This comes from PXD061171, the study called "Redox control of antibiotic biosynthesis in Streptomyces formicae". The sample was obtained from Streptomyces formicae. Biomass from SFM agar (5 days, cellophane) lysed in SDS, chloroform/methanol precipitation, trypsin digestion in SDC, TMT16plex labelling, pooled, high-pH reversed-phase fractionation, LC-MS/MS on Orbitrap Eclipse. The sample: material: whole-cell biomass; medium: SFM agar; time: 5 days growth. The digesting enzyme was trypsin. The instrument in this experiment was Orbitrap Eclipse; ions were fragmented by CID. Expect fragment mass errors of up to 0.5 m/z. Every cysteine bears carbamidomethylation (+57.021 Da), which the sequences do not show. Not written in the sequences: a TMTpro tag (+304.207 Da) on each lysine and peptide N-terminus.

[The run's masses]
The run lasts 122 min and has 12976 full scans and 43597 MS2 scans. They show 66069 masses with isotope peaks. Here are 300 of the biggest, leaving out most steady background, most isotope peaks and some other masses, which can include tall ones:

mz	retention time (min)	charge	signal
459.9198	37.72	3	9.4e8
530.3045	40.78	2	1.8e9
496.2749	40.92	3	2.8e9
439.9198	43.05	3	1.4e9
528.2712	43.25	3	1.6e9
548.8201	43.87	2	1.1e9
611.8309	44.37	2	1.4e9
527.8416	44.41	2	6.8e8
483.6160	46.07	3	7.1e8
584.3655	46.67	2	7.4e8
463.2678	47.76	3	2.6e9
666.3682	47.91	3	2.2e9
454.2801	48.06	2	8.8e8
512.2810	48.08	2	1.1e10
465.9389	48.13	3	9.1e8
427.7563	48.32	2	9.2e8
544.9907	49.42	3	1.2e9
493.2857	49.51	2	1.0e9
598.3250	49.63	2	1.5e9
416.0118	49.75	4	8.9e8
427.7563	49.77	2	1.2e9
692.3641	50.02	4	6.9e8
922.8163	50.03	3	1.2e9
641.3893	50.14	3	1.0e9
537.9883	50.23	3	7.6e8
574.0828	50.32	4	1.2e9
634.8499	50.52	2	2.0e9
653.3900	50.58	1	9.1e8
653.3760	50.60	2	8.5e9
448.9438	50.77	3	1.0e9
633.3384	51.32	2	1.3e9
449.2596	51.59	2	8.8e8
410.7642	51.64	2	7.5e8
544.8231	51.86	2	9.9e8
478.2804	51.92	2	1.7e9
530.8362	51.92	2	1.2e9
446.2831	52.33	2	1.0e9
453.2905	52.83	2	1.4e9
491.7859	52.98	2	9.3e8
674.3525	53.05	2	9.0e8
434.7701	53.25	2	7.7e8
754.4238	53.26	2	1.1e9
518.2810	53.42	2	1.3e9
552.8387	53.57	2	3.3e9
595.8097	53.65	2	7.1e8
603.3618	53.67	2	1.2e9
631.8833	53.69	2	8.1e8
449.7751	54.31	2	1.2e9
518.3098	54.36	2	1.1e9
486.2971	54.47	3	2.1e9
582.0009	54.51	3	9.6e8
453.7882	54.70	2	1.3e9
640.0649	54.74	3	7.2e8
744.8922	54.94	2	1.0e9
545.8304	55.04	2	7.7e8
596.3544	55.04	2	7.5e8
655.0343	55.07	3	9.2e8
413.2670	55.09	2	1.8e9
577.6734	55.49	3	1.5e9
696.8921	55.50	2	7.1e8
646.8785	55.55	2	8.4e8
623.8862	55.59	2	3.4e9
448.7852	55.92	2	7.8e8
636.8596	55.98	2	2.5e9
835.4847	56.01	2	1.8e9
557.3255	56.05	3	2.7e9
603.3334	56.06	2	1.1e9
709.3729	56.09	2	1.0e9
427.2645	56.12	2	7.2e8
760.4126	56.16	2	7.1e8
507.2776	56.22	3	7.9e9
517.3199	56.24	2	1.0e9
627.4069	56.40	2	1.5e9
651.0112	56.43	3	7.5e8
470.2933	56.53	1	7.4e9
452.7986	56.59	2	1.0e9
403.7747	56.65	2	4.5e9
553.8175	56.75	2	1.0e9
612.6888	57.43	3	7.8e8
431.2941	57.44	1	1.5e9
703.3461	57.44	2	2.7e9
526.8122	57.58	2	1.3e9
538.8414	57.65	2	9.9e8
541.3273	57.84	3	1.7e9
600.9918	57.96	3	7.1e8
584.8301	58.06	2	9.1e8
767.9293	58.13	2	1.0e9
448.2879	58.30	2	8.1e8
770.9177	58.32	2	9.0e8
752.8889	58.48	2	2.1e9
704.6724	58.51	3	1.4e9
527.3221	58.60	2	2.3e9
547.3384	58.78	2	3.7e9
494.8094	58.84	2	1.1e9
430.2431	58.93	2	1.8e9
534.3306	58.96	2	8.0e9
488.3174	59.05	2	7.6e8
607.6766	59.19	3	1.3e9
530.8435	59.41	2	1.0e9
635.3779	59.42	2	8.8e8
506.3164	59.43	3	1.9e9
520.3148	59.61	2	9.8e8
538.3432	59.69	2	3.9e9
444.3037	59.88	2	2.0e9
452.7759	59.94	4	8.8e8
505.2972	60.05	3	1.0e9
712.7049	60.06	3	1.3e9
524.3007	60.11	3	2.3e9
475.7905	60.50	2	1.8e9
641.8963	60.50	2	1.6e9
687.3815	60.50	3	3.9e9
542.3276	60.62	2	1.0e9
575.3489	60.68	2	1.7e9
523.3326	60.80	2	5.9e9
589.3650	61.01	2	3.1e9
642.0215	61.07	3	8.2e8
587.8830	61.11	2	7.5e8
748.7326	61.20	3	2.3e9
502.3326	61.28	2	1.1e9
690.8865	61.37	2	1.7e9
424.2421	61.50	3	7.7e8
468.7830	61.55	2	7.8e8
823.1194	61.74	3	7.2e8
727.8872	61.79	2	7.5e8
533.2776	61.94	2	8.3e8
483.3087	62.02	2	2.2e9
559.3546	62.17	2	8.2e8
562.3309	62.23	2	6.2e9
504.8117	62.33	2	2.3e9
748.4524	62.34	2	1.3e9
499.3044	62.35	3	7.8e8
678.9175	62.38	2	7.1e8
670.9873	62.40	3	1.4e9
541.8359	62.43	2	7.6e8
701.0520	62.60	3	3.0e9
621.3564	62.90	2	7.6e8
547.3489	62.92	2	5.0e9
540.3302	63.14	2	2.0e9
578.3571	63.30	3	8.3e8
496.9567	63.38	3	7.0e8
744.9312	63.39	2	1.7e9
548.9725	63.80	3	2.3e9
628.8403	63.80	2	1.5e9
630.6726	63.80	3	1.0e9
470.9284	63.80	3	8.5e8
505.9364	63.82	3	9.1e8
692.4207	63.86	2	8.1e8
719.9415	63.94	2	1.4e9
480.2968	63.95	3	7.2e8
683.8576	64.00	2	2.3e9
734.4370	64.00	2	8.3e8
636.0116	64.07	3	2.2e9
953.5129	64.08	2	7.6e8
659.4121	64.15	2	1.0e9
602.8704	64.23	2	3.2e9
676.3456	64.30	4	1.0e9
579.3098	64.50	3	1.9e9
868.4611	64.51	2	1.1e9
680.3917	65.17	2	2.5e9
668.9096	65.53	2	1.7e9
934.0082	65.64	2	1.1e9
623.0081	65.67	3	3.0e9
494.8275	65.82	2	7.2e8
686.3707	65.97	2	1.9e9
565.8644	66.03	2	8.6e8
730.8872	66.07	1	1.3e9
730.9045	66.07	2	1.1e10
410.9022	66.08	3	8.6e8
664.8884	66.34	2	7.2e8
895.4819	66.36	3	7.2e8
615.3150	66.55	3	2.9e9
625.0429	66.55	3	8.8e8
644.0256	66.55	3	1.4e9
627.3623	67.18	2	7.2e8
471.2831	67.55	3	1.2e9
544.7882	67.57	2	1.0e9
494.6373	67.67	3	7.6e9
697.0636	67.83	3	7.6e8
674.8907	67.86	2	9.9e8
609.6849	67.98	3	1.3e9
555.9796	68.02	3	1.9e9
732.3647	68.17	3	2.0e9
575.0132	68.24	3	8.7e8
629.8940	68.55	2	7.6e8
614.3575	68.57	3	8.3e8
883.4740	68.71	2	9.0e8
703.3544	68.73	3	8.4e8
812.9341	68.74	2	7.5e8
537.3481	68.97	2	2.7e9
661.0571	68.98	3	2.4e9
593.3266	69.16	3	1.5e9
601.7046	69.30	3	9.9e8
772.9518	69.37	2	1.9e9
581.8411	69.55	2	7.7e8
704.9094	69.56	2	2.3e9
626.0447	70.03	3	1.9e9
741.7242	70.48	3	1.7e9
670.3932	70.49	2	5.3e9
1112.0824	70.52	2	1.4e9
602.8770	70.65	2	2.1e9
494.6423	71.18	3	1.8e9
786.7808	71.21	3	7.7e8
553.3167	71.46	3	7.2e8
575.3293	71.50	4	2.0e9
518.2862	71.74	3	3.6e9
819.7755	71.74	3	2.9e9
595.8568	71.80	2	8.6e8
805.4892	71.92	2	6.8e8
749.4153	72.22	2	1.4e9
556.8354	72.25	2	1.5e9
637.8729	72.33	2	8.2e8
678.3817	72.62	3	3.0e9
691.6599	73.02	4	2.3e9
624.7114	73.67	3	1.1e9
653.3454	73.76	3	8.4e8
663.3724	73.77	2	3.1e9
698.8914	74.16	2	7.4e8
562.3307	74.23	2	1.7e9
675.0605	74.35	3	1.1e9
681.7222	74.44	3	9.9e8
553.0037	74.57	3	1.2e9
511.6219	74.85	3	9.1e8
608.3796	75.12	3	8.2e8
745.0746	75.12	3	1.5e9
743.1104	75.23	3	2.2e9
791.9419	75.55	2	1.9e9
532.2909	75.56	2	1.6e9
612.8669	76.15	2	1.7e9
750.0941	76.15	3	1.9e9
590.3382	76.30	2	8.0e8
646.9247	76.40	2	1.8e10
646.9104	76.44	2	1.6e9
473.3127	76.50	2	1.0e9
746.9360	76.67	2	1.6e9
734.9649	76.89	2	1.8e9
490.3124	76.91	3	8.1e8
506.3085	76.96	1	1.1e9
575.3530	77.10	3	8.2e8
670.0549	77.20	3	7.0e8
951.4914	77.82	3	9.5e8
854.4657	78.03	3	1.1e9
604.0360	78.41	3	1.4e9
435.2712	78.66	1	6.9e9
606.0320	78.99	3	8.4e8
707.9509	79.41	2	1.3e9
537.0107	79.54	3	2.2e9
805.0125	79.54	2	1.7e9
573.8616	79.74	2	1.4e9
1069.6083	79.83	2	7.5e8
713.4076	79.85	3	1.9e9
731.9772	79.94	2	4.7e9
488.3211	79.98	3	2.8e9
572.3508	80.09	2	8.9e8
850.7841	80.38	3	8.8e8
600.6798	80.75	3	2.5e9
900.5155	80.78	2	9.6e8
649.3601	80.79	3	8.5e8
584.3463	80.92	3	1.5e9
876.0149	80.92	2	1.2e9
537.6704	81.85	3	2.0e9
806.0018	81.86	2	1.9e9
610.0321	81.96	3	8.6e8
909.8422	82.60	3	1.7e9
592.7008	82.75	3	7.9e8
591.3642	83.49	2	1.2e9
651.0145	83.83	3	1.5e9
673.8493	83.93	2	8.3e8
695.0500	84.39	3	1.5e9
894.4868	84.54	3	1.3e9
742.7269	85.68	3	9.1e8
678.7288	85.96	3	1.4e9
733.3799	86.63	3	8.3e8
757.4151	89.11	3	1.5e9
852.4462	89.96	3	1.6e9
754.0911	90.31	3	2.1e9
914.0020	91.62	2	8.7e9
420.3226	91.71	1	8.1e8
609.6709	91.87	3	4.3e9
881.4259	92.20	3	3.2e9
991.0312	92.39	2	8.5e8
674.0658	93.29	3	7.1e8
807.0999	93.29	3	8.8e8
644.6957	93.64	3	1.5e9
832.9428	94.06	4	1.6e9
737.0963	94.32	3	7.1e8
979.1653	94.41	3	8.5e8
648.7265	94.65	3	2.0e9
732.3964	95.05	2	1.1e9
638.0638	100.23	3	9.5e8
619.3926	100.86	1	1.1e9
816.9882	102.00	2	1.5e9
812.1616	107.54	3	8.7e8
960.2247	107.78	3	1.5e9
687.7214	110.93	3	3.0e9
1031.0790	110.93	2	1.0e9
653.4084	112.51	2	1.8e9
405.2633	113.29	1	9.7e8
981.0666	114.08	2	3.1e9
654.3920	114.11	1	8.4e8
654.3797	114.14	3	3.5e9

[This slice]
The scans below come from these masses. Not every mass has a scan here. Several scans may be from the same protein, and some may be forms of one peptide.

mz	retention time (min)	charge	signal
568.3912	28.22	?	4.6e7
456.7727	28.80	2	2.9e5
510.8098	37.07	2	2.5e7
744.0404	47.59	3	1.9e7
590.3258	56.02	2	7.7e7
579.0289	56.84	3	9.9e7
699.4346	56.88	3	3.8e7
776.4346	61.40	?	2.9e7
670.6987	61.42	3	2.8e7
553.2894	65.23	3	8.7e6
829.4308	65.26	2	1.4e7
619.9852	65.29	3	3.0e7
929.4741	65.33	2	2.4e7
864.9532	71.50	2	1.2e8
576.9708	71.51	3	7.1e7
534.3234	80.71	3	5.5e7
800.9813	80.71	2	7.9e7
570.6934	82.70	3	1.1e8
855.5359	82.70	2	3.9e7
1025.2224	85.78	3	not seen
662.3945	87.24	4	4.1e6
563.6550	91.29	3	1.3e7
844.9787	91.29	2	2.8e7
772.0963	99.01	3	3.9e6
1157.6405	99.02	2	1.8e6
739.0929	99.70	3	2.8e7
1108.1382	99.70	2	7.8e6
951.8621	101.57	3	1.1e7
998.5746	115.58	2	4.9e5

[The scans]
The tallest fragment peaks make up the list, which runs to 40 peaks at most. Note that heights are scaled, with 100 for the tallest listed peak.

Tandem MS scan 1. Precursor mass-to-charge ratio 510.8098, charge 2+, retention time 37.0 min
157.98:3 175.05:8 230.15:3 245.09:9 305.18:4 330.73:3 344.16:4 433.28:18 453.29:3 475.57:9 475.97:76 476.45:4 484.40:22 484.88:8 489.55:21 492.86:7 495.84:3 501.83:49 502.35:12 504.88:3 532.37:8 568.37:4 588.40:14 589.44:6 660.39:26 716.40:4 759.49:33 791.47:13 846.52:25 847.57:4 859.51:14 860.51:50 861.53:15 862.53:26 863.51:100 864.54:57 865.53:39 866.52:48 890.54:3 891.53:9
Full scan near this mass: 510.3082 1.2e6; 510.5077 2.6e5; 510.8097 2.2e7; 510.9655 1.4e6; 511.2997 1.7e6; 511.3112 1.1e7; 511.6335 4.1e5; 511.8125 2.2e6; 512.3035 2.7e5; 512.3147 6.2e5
Plausible peptides:
1. QVGAVSR 99%
Annotated peaks: [(175.05, "y1"), (588.40, "y6"), (433.28, "b1"), (532.37, "b2"), (660.39, "b4"), (759.49, "b5"), (846.52, "b6"), (344.16, "y3-NH3"), (245.09, "y5²⁺ or y2-NH3"), (501.83, "parent-H2O²⁺"), (847.57, "b6 13C")]

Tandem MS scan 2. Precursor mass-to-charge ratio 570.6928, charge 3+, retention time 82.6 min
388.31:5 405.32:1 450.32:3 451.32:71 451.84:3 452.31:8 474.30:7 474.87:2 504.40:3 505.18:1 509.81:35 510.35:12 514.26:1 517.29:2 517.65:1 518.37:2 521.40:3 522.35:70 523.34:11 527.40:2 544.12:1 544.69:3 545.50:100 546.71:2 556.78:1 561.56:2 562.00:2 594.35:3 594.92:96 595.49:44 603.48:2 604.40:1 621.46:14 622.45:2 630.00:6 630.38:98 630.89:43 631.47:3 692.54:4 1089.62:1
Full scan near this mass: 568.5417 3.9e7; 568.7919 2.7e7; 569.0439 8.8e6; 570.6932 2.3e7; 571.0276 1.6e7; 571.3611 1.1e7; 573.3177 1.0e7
Plausible peptides:
1. LVSTELAAVAK 98%
Annotated peaks: [(451.32, "y1"), (522.35, "y2"), (621.46, "y3"), (692.54, "y4"), (474.30, "b6²⁺"), (509.81, "b7²⁺"), (545.50, "b8²⁺"), (594.92, "b9²⁺"), (630.38, "b10²⁺"), (504.40, "y2-H2O"), (523.34, "y2 13C"), (622.45, "y3 13C")]

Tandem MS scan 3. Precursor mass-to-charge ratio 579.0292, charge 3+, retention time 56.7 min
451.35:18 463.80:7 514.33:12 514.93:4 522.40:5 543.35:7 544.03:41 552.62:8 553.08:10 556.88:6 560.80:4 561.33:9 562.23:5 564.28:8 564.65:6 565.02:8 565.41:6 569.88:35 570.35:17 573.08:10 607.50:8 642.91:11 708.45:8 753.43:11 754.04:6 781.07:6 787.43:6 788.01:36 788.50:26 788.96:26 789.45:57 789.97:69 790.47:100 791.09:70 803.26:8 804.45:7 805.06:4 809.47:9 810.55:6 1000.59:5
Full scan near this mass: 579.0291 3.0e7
Plausible peptides:
1. LRGPVVTEGAK 99%
Annotated peaks: [(451.35, "y1"), (522.40, "y2"), (708.45, "y4"), (809.47, "y5"), (553.08, "y8²⁺"), (463.80, "b6²⁺"), (514.33, "b7²⁺"), (607.50, "b9²⁺"), (642.91, "b10²⁺"), (561.33, "y3-H2O"), (544.03, "y8-H2O²⁺"), (569.88, "b8-H2O²⁺")]

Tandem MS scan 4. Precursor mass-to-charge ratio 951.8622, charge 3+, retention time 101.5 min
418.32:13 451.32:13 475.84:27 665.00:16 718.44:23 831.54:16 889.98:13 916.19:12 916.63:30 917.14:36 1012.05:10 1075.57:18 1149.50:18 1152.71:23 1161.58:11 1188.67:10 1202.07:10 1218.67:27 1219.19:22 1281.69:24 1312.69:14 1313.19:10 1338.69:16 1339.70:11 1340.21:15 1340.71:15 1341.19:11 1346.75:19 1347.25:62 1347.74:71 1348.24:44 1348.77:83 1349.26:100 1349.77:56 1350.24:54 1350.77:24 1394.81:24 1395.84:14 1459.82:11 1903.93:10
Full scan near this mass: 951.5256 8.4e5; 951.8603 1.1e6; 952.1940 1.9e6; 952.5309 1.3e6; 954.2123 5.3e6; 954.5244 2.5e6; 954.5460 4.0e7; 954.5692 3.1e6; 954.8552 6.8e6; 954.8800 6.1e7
Plausible peptides:
1. LNGEIDELTGILESDTELRK 99%
Annotated peaks: [(451.32, "y1"), (475.84, "y5²⁺"), (1152.71, "y7"), (1281.69, "y8"), (1394.81, "y9"), (889.98, "y13²⁺"), (1012.05, "y15²⁺"), (1161.58, "y18²⁺"), (1218.67, "y19²⁺"), (418.32, "b1"), (718.44, "b4"), (831.54, "b5"), (1075.57, "b7"), (1188.67, "b8"), (1346.75, "b10"), (1459.82, "b11"), (1903.93, "b15"), (1202.07, "b19²⁺"), (665.00, "b10-H2O²⁺"), (1395.84, "y9 13C")]

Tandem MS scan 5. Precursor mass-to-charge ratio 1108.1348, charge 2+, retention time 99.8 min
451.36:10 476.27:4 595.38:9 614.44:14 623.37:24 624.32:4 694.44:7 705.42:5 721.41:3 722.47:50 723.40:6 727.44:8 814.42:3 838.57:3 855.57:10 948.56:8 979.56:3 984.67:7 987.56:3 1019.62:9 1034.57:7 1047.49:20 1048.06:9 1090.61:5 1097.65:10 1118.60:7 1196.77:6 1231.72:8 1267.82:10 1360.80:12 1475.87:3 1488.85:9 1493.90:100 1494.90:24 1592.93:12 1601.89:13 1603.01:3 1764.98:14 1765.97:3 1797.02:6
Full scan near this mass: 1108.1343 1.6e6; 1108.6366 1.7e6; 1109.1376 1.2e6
Plausible peptides:
1. NGFVPEAVLEQLYK 99%
Annotated peaks: [(451.36, "y1"), (614.44, "y2"), (727.44, "y3"), (855.57, "y4"), (984.67, "y5"), (1097.65, "y6"), (1196.77, "y7"), (1267.82, "y8"), (1493.90, "y10"), (1592.93, "y11"), (1797.02, "y13"), (476.27, "b2"), (623.37, "b3"), (722.47, "b4"), (948.56, "b6"), (1019.62, "b7"), (1118.60, "b8"), (1231.72, "b9"), (1360.80, "b10"), (1488.85, "b11"), (1601.89, "b12"), (1764.98, "b13"), (838.57, "y4-NH3"), (1475.87, "y10-H2O"), (705.42, "b4-NH3"), (595.38, "a3"), (694.44, "a4"), (1090.61, "a8"), (624.32, "b3 13C"), (723.40, "b4 13C"), (1494.90, "y10 13C"), (1603.01, "b12 13C"), (1765.97, "b13 13C")]

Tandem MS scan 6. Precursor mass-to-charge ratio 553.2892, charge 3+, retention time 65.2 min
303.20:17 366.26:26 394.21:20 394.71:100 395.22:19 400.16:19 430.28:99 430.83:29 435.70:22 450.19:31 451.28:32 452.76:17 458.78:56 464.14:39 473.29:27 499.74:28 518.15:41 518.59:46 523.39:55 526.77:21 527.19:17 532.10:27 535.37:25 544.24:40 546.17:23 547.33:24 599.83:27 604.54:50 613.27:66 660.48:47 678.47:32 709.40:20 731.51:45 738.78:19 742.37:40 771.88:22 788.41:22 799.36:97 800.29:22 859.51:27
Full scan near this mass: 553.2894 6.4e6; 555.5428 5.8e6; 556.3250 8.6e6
Plausible peptides:
1. ELLAGAGEYM[Oxidation]AGR 99%
Annotated peaks: [(303.20, "y3"), (450.19, "y4"), (613.27, "y5"), (799.36, "y7"), (400.16, "y7²⁺"), (435.70, "y8²⁺"), (464.14, "y9²⁺"), (499.74, "y10²⁺"), (547.33, "b2"), (660.48, "b3"), (731.51, "b4"), (788.41, "b5"), (859.51, "b6"), (430.28, "b6²⁺"), (458.78, "b7²⁺"), (523.39, "b8²⁺"), (678.47, "b10²⁺"), (742.37, "y6 or b12²⁺"), (800.29, "y7 13C")]

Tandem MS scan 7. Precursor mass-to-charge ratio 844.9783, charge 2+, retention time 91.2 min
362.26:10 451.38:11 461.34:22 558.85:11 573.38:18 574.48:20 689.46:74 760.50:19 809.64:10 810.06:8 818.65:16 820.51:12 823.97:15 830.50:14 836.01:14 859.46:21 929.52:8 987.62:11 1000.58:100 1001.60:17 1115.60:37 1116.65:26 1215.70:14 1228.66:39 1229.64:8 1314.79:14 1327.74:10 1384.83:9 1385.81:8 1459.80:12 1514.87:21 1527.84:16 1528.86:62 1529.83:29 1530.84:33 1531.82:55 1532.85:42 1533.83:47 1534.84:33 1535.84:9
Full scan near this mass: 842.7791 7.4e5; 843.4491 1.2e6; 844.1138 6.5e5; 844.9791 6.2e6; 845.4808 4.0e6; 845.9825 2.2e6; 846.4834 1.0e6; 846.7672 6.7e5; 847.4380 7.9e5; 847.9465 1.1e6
Plausible peptides:
1. GVLDAVQEVVAER 99%
Annotated peaks: [(573.38, "y5"), (830.50, "y7"), (929.52, "y8"), (1000.58, "y9"), (1115.60, "y10"), (1228.66, "y11"), (1327.74, "y12"), (362.26, "b1"), (461.34, "b2"), (574.48, "b3"), (689.46, "b4"), (760.50, "b5"), (859.46, "b6"), (987.62, "b7"), (1215.70, "b9"), (1314.79, "b10"), (1514.87, "b12"), (836.01, "parent-H2O²⁺"), (1001.60, "y9 13C"), (1229.64, "y11 13C")]

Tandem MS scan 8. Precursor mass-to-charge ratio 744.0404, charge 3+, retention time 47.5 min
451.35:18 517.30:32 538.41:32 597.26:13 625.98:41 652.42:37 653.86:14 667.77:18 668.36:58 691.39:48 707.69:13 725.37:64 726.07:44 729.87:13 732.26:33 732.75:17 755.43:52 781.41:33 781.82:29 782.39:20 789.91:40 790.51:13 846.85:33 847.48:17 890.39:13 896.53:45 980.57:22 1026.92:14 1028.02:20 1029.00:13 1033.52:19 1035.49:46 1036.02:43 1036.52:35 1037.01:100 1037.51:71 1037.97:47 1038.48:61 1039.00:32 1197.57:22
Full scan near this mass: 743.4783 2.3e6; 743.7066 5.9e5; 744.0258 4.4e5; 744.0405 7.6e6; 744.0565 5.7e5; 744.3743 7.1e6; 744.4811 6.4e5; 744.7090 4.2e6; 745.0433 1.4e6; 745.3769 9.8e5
Plausible peptides:
1. SYISPQGCHDENSK 99%
Annotated peaks: [(451.35, "y1"), (538.41, "y2"), (652.42, "y3"), (781.41, "y4"), (896.53, "y5"), (1033.52, "y6"), (517.30, "y6²⁺"), (597.26, "y7²⁺"), (625.98, "y8²⁺"), (781.82, "y11²⁺"), (755.43, "b4"), (980.57, "b6"), (1037.51, "b7"), (1197.57, "b8"), (667.77, "b9²⁺"), (725.37, "b10²⁺"), (789.91, "b11²⁺"), (846.85, "b12²⁺"), (890.39, "b13²⁺")]

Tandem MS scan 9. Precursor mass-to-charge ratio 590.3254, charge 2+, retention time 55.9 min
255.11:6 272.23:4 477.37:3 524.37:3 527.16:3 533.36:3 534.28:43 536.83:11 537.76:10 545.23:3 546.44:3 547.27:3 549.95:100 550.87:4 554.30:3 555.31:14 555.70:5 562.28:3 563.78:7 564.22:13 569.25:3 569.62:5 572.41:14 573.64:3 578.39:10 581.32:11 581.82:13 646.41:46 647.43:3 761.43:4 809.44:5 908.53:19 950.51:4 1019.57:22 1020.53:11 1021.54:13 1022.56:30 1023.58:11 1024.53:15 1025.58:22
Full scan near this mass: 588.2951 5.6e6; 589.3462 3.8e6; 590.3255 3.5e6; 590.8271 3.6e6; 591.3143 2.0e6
Plausible peptides:
1. NDAFGVPR 98%
Annotated peaks: [(272.23, "y2"), (646.41, "y6"), (761.43, "y7"), (534.28, "b2"), (809.44, "b5"), (908.53, "b6"), (255.11, "y2-NH3"), (581.32, "parent-H2O²⁺"), (647.43, "y6 13C")]

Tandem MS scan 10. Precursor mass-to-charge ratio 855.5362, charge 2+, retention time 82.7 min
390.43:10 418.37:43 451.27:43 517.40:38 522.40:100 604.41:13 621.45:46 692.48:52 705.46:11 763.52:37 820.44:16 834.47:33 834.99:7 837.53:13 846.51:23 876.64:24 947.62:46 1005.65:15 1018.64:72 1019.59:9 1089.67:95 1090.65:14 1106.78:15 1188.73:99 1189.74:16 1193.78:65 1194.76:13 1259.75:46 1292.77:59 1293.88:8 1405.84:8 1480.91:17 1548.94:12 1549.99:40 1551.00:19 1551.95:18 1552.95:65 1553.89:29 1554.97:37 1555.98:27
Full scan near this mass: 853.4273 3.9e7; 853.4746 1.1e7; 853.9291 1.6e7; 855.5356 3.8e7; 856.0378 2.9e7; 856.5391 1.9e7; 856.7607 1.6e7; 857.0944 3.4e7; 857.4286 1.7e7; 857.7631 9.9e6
The same neutral mass as scan 2, at another charge and at about the same time. The peaks in common include that scan's y1, y2, y3 and y4.
Plausible peptides:
1. LVSTELAAVAK 99%
Annotated peaks: [(451.27, "y1"), (522.40, "y2"), (621.45, "y3"), (692.48, "y4"), (763.52, "y5"), (876.64, "y6"), (1005.65, "y7"), (1106.78, "y8"), (1193.78, "y9"), (1292.77, "y10"), (418.37, "b1"), (517.40, "b2"), (604.41, "b3"), (705.46, "b4"), (834.47, "b5"), (947.62, "b6"), (1018.64, "b7"), (1089.67, "b8"), (1188.73, "b9"), (1259.75, "b10"), (390.43, "a1"), (846.51, "parent-H2O²⁺"), (1019.59, "b7 13C"), (1090.65, "b8 13C"), (1189.74, "b9 13C"), (1194.76, "y9 13C"), (1293.88, "y10 13C")]

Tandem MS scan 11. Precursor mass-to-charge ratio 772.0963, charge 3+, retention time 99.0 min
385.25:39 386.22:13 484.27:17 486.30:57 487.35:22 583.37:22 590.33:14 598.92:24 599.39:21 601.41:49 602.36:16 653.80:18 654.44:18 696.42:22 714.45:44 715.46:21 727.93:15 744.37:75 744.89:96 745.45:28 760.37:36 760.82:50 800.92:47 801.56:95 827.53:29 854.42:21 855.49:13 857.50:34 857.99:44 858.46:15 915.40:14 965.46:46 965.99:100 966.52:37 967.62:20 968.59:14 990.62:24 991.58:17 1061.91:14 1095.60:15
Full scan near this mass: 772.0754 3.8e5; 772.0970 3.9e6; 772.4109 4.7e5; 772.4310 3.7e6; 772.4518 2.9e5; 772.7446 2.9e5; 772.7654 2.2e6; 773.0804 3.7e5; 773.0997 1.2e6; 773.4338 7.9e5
Plausible peptides:
1. FSLSDIQTQYILDTPLR 90%
Annotated peaks: [(385.25, "y3"), (486.30, "y4"), (601.41, "y5"), (714.45, "y6"), (827.53, "y7"), (990.62, "y8"), (854.42, "b5"), (484.27, "b6²⁺"), (1095.60, "b7"), (598.92, "b8²⁺"), (744.89, "b10²⁺"), (800.92, "b11²⁺"), (857.50, "b12²⁺"), (915.40, "b13²⁺"), (965.99, "b14²⁺"), (583.37, "y5-H2O"), (696.42, "y6-H2O"), (386.22, "y3 13C"), (487.35, "y4 13C"), (602.36, "y5 13C"), (715.46, "y6 13C"), (855.49, "b5 13C"), (991.58, "y8 13C")]

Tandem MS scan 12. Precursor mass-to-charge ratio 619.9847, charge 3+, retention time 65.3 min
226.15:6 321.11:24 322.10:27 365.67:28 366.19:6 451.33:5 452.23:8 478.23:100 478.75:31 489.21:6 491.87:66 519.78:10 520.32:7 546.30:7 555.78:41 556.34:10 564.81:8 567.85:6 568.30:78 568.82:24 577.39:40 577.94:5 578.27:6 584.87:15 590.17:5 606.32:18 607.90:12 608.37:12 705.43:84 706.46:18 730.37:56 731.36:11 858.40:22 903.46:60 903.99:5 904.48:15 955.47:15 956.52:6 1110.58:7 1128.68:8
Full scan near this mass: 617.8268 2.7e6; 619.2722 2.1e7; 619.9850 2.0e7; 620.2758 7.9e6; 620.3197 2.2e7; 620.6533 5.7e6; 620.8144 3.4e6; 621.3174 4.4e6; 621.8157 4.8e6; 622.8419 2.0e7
Plausible peptides:
1. WDVPTPQPSGGEAGR 99%
Annotated peaks: [(489.21, "y5"), (546.30, "y6"), (730.37, "y8"), (365.67, "y8²⁺"), (858.40, "y9"), (955.47, "y10"), (478.23, "y10²⁺"), (577.39, "y12²⁺"), (606.32, "b2"), (705.43, "b3"), (903.46, "b5"), (452.23, "b5²⁺"), (1128.68, "b7"), (564.81, "b7²⁺"), (519.78, "y11-H2O²⁺"), (568.30, "y12-H2O²⁺"), (1110.58, "b7-H2O"), (555.78, "b7-H2O²⁺"), (706.46, "b3 13C"), (731.36, "y8 13C"), (956.52, "y10 13C")]

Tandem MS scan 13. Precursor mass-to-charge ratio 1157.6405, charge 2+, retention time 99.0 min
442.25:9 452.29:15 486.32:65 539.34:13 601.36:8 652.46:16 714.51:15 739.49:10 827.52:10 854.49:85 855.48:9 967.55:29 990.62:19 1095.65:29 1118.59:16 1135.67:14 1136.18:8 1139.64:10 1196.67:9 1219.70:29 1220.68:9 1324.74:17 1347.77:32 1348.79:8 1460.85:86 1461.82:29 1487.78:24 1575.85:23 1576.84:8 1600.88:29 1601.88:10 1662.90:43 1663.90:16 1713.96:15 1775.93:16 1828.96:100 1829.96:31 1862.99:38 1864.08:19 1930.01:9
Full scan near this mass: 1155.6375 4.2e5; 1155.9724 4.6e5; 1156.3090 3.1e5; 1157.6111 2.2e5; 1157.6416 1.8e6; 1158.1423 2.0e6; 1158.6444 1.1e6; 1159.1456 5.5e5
The same neutral mass as scan 11, at another charge and at about the same time. Shared peaks include that scan's b5, b7, y4, y5, y6, y7 and y8.
Plausible peptides:
1. FSLSDIQTQYILDTPLR 90%
Annotated peaks: [(486.32, "y4"), (601.36, "y5"), (714.51, "y6"), (827.52, "y7"), (990.62, "y8"), (1118.59, "y9"), (1219.70, "y10"), (1347.77, "y11"), (1460.85, "y12"), (1575.85, "y13"), (1662.90, "y14"), (1775.93, "y15"), (1862.99, "y16"), (452.29, "b1"), (539.34, "b2"), (652.46, "b3"), (739.49, "b4"), (854.49, "b5"), (967.55, "b6"), (1095.65, "b7"), (1196.67, "b8"), (1324.74, "b9"), (1487.78, "b10"), (1600.88, "b11"), (1713.96, "b12"), (1828.96, "b13"), (1930.01, "b14"), (855.48, "b5 13C"), (1220.68, "y10 13C"), (1348.79, "y11 13C"), (1461.82, "y12 13C"), (1576.84, "y13 13C"), (1601.88, "b11 13C"), (1663.90, "y14 13C"), (1829.96, "b13 13C"), (1864.08, "y16 13C")]

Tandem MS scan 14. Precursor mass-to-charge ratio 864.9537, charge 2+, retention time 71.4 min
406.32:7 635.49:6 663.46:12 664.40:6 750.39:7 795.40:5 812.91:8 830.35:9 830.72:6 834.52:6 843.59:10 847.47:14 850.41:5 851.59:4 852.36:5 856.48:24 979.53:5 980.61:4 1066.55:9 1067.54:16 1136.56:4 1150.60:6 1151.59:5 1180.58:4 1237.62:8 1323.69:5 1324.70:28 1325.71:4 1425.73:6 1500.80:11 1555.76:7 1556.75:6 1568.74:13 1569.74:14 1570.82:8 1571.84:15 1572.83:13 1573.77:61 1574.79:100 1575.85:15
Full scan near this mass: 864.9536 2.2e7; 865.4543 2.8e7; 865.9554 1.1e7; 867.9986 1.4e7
Plausible peptides:
1. TSGLSGAGSQWFAR 90%
Annotated peaks: [(979.53, "y9"), (1066.55, "y10"), (1323.69, "y13"), (406.32, "b1"), (663.46, "b4"), (750.39, "b5"), (1150.60, "b10"), (834.52, "y7-NH3"), (635.49, "a4"), (850.41, "a7"), (664.40, "b4 13C")]

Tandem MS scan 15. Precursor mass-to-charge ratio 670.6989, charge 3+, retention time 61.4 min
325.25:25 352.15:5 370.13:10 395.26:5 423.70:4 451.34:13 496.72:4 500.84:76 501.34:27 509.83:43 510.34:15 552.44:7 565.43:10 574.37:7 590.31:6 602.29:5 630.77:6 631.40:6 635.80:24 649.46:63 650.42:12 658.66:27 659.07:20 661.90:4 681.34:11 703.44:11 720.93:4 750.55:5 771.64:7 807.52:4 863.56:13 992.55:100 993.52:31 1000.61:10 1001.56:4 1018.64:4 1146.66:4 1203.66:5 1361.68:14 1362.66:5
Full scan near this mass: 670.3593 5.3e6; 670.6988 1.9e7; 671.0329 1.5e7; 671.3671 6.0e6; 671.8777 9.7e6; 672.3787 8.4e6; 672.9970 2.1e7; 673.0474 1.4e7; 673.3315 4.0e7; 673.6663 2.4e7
Plausible peptides:
1. AVDLCEPGGGTPTK 99%
Annotated peaks: [(451.34, "y1"), (552.44, "y2"), (649.46, "y3"), (325.25, "y3²⁺"), (750.55, "y4"), (807.52, "y5"), (1018.64, "y8"), (509.83, "y8²⁺"), (574.37, "y9²⁺"), (590.31, "b3"), (703.44, "b4"), (863.56, "b5"), (992.55, "b6"), (1146.66, "b8"), (1203.66, "b9"), (602.29, "b9²⁺"), (630.77, "b10²⁺"), (1361.68, "b11"), (681.34, "b11²⁺"), (631.40, "y3-H2O"), (1000.61, "y8-H2O"), (500.84, "y8-H2O²⁺"), (720.93, "b12-H2O²⁺"), (771.64, "b13-H2O²⁺"), (650.42, "y3 13C"), (993.52, "b6 13C"), (1362.66, "b11 13C")]

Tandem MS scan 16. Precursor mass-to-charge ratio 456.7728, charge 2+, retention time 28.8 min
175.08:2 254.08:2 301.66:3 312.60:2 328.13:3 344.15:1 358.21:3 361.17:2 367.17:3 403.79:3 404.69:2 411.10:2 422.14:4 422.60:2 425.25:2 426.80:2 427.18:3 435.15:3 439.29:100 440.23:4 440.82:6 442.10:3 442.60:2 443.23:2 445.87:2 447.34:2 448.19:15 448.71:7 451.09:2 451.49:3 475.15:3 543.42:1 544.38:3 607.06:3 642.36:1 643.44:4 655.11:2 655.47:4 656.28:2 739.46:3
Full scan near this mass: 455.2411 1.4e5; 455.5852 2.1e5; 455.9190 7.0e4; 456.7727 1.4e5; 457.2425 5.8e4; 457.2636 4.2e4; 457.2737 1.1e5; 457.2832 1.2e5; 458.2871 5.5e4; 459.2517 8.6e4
Plausible peptides: no reliable match

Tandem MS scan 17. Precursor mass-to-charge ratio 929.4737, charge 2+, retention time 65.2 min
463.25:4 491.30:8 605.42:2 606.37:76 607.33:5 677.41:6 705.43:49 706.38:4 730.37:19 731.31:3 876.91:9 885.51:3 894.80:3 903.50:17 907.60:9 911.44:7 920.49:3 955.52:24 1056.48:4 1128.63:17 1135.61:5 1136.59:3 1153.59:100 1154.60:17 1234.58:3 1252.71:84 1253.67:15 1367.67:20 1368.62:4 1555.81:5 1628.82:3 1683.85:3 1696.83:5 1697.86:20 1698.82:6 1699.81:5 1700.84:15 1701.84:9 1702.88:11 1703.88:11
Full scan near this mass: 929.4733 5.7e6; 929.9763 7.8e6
Same neutral mass as scan 12, in a different charge state and at about the same time. Shared peaks include that scan's b2, b3, b5, b7, y8 and y10.
Plausible peptides:
1. WDVPTPQPSGGEAGR 99%
Annotated peaks: [(730.37, "y8"), (955.52, "y10"), (1056.48, "y11"), (1153.59, "y12"), (1252.71, "y13"), (1367.67, "y14"), (491.30, "b1"), (606.37, "b2"), (705.43, "b3"), (903.50, "b5"), (1128.63, "b7"), (1555.81, "b12"), (1683.85, "b14"), (1135.61, "y12-H2O"), (1234.58, "y13-H2O"), (885.51, "b5-H2O"), (463.25, "a1"), (677.41, "a3"), (920.49, "parent-H2O²⁺"), (607.33, "b2 13C"), (706.38, "b3 13C"), (731.31, "y8 13C"), (1154.60, "y12 13C"), (1253.67, "y13 13C"), (1368.62, "y14 13C")]

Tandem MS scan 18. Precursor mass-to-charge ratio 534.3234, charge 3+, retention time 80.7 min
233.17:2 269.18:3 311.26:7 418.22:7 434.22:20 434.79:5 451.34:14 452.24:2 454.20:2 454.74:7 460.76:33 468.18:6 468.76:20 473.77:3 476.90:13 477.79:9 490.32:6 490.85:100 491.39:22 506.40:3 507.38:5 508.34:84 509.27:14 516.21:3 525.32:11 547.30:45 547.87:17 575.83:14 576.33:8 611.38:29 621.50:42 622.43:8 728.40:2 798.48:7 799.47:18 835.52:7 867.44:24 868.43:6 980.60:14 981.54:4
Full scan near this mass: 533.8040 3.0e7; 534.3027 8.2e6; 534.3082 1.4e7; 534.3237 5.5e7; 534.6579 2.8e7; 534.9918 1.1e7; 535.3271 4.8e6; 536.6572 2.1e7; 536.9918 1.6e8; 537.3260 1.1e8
Plausible peptides:
1. GIYNDILGK 98%
Annotated peaks: [(451.34, "y1"), (508.34, "y2"), (621.50, "y3"), (311.26, "y3²⁺"), (867.44, "b5"), (980.60, "b6"), (490.85, "b6²⁺"), (547.30, "b7²⁺"), (575.83, "b8²⁺"), (490.32, "y2-H2O"), (611.38, "y8-H2O²⁺"), (434.22, "b5²⁺ or y1-NH3"), (452.24, "y1 13C"), (509.27, "y2 13C"), (622.43, "y3 13C"), (868.43, "b5 13C"), (981.54, "b6 13C")]

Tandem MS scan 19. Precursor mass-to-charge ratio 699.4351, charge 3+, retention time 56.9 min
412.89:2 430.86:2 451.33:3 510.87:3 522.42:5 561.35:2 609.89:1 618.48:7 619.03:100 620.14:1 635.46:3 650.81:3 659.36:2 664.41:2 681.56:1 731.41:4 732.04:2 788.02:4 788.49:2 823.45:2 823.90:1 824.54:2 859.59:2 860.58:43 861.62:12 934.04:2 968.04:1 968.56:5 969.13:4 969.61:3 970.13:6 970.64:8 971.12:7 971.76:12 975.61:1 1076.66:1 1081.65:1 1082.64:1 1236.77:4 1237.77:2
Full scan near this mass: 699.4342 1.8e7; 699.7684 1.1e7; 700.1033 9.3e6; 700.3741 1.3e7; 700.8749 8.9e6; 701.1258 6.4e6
Plausible peptides:
1. SKPVTDPQLAK 99%
Annotated peaks: [(451.33, "y1"), (522.42, "y2"), (635.46, "y3"), (860.58, "y5"), (430.86, "y5²⁺"), (975.61, "y6"), (1076.66, "y7"), (412.89, "b2²⁺"), (510.87, "b4²⁺"), (561.35, "b5²⁺"), (1236.77, "b6"), (619.03, "b6²⁺"), (731.41, "b8²⁺"), (788.02, "b9²⁺"), (823.45, "b10²⁺"), (618.48, "y3-NH3"), (861.62, "y5 13C"), (1237.77, "b6 13C")]

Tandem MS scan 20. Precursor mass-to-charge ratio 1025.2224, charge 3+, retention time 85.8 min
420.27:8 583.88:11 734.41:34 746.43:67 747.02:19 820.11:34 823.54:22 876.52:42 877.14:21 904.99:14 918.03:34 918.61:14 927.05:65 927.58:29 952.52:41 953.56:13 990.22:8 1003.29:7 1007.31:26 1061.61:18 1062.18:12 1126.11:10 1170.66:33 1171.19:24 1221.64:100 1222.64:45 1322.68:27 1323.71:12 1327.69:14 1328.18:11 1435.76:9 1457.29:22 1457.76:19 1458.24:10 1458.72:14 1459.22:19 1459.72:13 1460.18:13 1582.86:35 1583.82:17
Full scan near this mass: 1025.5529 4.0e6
Plausible peptides:
1. DAGADKPLDFLTPGDEPNPALGVR 90%
Annotated peaks: [(823.54, "y8"), (952.52, "y9"), (1221.64, "y12"), (1322.68, "y13"), (1435.76, "y14"), (1582.86, "y15"), (1170.66, "y19²⁺"), (1327.69, "y23²⁺"), (420.27, "b1"), (734.41, "b5"), (583.88, "b6²⁺"), (746.43, "b9²⁺"), (820.11, "b10²⁺"), (876.52, "b11²⁺"), (927.05, "b12²⁺"), (1061.61, "b15²⁺"), (1126.11, "b16²⁺"), (918.03, "b12-H2O²⁺"), (953.56, "y9 13C"), (1222.64, "y12 13C"), (1323.71, "y13 13C"), (1583.82, "y15 13C")]

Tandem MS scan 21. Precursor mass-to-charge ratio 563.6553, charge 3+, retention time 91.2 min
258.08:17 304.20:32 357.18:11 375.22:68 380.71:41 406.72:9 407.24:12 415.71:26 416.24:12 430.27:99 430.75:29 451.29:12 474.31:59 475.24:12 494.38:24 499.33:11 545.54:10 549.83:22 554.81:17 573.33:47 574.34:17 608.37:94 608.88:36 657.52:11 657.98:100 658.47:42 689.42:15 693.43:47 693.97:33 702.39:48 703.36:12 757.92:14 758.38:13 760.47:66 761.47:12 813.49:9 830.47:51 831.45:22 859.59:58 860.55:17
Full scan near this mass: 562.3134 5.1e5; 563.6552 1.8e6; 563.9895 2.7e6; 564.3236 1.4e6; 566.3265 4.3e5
Same neutral mass as scan 7, in a different charge state and at about the same time. Recurring here: that scan's b4, b5, b6, y5 and y7.
Plausible peptides:
1. GVLDAVQEVVAER 99%
Annotated peaks: [(304.20, "y2"), (375.22, "y3"), (474.31, "y4"), (573.33, "y5"), (702.39, "y6"), (830.47, "y7"), (415.71, "y7²⁺"), (689.42, "b4"), (760.47, "b5"), (859.59, "b6"), (430.27, "b6²⁺"), (494.38, "b7²⁺"), (608.37, "b9²⁺"), (657.98, "b10²⁺"), (693.43, "b11²⁺"), (757.92, "b12²⁺"), (357.18, "y3-H2O"), (406.72, "y7-H2O²⁺"), (475.24, "y4 13C"), (703.36, "y6 13C"), (761.47, "b5 13C"), (831.45, "y7 13C"), (860.55, "b6 13C")]

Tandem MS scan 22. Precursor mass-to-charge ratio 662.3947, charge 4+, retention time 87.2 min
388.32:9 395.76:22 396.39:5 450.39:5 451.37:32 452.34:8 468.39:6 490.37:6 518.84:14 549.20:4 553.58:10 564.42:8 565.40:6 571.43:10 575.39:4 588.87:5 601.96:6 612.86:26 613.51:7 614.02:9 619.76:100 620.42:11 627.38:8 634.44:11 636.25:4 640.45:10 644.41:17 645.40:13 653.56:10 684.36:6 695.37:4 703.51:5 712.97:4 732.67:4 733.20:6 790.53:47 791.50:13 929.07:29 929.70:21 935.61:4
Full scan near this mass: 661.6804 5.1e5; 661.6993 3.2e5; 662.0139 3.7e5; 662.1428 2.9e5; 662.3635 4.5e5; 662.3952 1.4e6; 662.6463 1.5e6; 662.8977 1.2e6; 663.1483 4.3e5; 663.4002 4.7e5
Plausible peptides:
1. AVVTFLTSDEGKPELK 90%
Annotated peaks: [(451.37, "y1"), (564.42, "y2"), (790.53, "y4"), (395.76, "y4²⁺"), (640.45, "y6²⁺"), (571.43, "y10³⁺"), (935.61, "b6"), (619.76, "b9²⁺"), (684.36, "b10²⁺"), (712.97, "b11²⁺"), (929.07, "b12²⁺"), (553.58, "b8-H2O²⁺"), (452.34, "y1 13C"), (791.50, "y4 13C")]

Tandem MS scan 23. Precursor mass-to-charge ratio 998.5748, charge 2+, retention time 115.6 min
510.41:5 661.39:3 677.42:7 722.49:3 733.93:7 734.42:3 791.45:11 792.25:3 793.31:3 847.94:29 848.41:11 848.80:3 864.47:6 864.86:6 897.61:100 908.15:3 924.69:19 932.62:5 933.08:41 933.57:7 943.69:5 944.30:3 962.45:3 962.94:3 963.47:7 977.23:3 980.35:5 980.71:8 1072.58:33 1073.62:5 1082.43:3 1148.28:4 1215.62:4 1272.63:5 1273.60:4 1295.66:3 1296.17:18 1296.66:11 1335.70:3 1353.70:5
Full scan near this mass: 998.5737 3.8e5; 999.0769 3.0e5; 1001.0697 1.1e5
Plausible peptides:
1. LQDPWQPALLDLVAL 90%
Annotated peaks: [(924.69, "y9"), (661.39, "b3"), (1072.58, "b6"), (1353.70, "b9"), (1073.62, "b6 13C")]

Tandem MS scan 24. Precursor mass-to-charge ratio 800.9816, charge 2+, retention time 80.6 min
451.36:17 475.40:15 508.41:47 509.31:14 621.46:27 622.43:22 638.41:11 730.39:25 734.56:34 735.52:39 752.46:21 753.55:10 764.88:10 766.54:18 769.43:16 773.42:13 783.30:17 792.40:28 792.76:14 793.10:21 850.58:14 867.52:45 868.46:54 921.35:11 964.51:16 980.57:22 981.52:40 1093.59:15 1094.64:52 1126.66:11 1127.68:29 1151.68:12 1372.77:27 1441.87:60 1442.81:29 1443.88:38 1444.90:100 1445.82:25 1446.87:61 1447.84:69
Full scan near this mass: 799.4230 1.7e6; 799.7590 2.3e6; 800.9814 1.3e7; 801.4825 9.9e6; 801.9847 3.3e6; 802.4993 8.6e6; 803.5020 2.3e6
Same neutral mass as scan 18, at another charge and at about the same time. Recurring here: scan 18's b5, b6, y1, y2 and y3.
Plausible peptides:
1. GIYNDILGK 99%
Annotated peaks: [(451.36, "y1"), (508.41, "y2"), (621.46, "y3"), (734.56, "y4"), (1126.66, "y7"), (475.40, "b2"), (638.41, "b3"), (752.46, "b4"), (867.52, "b5"), (980.57, "b6"), (1093.59, "b7"), (509.31, "y2 13C"), (753.55, "b4 13C")]

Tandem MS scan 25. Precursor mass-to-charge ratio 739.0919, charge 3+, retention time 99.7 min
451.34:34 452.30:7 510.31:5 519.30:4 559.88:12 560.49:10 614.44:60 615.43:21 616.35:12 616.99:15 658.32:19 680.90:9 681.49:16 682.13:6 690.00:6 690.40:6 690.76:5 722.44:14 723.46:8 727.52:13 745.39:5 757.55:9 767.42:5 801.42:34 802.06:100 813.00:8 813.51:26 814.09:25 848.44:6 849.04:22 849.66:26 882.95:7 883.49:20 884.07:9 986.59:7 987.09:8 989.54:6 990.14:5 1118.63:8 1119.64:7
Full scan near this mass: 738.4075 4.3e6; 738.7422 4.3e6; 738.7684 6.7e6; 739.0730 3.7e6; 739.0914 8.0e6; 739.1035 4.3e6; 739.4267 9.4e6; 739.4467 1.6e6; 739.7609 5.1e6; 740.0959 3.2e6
The same neutral mass as scan 5, at another charge and at about the same time. Shared peaks include that scan's b4, b8, y1, y2 and y3.
Plausible peptides:
1. NGFVPEAVLEQLYK 90%
Annotated peaks: [(451.34, "y1"), (614.44, "y2"), (727.52, "y3"), (722.44, "b4"), (510.31, "b7²⁺"), (1118.63, "b8"), (559.88, "b8²⁺"), (680.90, "b10²⁺"), (801.42, "b12²⁺"), (882.95, "b13²⁺"), (690.00, "y9-H2O²⁺"), (452.30, "y1 13C"), (615.43, "y2 13C"), (723.46, "b4 13C"), (1119.64, "b8 13C")]

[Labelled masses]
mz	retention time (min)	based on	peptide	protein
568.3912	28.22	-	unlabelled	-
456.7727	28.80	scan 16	unlabelled	-
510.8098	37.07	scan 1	QVGAVSR	Phosphoenolpyruvate-protein phosphotransferase (A0A291Q3P3)
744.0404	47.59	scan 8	SYISPQGCHDENSK	ABC transporter (Iron.B12.siderophore.hemin), periplasmic substrate-binding component (A0A291Q1L7)
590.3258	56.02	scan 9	NDAFGVPR	ABC transporter (Iron.B12.siderophore.hemin), periplasmic substrate-binding component (A0A291Q1L7)
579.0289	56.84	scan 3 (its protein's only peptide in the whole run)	LRGPVVTEGAK	Riboflavin synthase (A0A291Q3A3) (rests on one peptide)
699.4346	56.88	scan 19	SKPVTDPQLAK	Putative penicillin acylase (A0A291Q500)
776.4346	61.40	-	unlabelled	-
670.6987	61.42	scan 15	AVDLCEPGGGTPTK	Putative penicillin acylase (A0A291Q500)
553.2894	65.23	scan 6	ELLAGAGEYM[Oxidation]AGR	Phosphoenolpyruvate-protein phosphotransferase (A0A291Q3P3)
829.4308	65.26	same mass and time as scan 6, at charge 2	ELLAGAGEYM[Oxidation]AGR	Phosphoenolpyruvate-protein phosphotransferase (A0A291Q3P3)
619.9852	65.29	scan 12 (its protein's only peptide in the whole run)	WDVPTPQPSGGEAGR	Polysaccharide chain length determinant N-terminal domain-containing protein (A0A291Q0S6) (rests on one peptide)
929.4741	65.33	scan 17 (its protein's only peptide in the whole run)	WDVPTPQPSGGEAGR	Polysaccharide chain length determinant N-terminal domain-containing protein (A0A291Q0S6) (rests on one peptide)
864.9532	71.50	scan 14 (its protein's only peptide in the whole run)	TSGLSGAGSQWFAR	Integrin-like protein (A0A291QMC9) (rests on one peptide)
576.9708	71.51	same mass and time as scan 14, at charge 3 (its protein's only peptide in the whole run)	TSGLSGAGSQWFAR	Integrin-like protein (A0A291QMC9) (rests on one peptide)
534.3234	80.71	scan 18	GIYNDILGK	ABC transporter (Iron.B12.siderophore.hemin), periplasmic substrate-binding component (A0A291Q1L7)
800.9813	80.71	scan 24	GIYNDILGK	ABC transporter (Iron.B12.siderophore.hemin), periplasmic substrate-binding component (A0A291Q1L7)
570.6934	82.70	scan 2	LVSTELAAVAK	DNA topoisomerase (ATP-hydrolyzing) (A0A291QGQ2)
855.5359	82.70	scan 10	LVSTELAAVAK	DNA topoisomerase (ATP-hydrolyzing) (A0A291QGQ2)
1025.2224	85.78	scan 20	DAGADKPLDFLTPGDEPNPALGVR	Phosphoenolpyruvate-protein phosphotransferase (A0A291Q3P3)
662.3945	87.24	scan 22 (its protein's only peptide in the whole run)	AVVTFLTSDEGKPELK	ATPase component BioM of energizing module of biotin ECF transporter (A0A291QBJ2) (rests on one peptide)
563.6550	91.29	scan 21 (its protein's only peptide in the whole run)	GVLDAVQEVVAER	Xanthine dehydrogenase iron-sulfur subunit (A0A291Q9E3) (rests on one peptide)
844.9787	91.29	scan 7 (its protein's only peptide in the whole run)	GVLDAVQEVVAER	Xanthine dehydrogenase iron-sulfur subunit (A0A291Q9E3) (rests on one peptide)
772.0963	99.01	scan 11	FSLSDIQTQYILDTPLR	DNA topoisomerase (ATP-hydrolyzing) (A0A291QGQ2)
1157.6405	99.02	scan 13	FSLSDIQTQYILDTPLR	DNA topoisomerase (ATP-hydrolyzing) (A0A291QGQ2)
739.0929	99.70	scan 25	NGFVPEAVLEQLYK	DNA topoisomerase (ATP-hydrolyzing) (A0A291QGQ2)
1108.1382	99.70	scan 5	NGFVPEAVLEQLYK	DNA topoisomerase (ATP-hydrolyzing) (A0A291QGQ2)
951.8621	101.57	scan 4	LNGEIDELTGILESDTELRK	DNA topoisomerase (ATP-hydrolyzing) (A0A291QGQ2)
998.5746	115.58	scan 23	LQDPWQPALLDLVAL	Phosphoenolpyruvate-protein phosphotransferase (A0A291Q3P3)

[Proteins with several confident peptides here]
- Scans 1, 6, 20 and 23: 4 peptides of Phosphoenolpyruvate-protein phosphotransferase (KY5_1120, A0A291Q3P3). These scans cover residues 111-123, 328-351 and 450-471 of its 556 residues.
- Scans 2, 4, 5, 10, 11, 13 and 25: 4 peptides of DNA topoisomerase (ATP-hydrolyzing) (KY5_5972c, A0A291QGQ2). These scans cover residues 321-334, 426-442 and 459-489 of its 817 residues.
- Scans 8, 9, 18 and 24: 3 peptides of ABC transporter (Iron.B12.siderophore.hemin), periplasmic substrate-binding component (KY5_0613c, A0A291Q1L7). These scans cover residues 121-128, 166-179 and 249-257 of its 349 residues.
- Scans 15 and 19: 2 peptides of Putative penicillin acylase (KY5_1558c, A0A291Q500). These scans cover residues 492-505 and 747-757 of its 945 residues.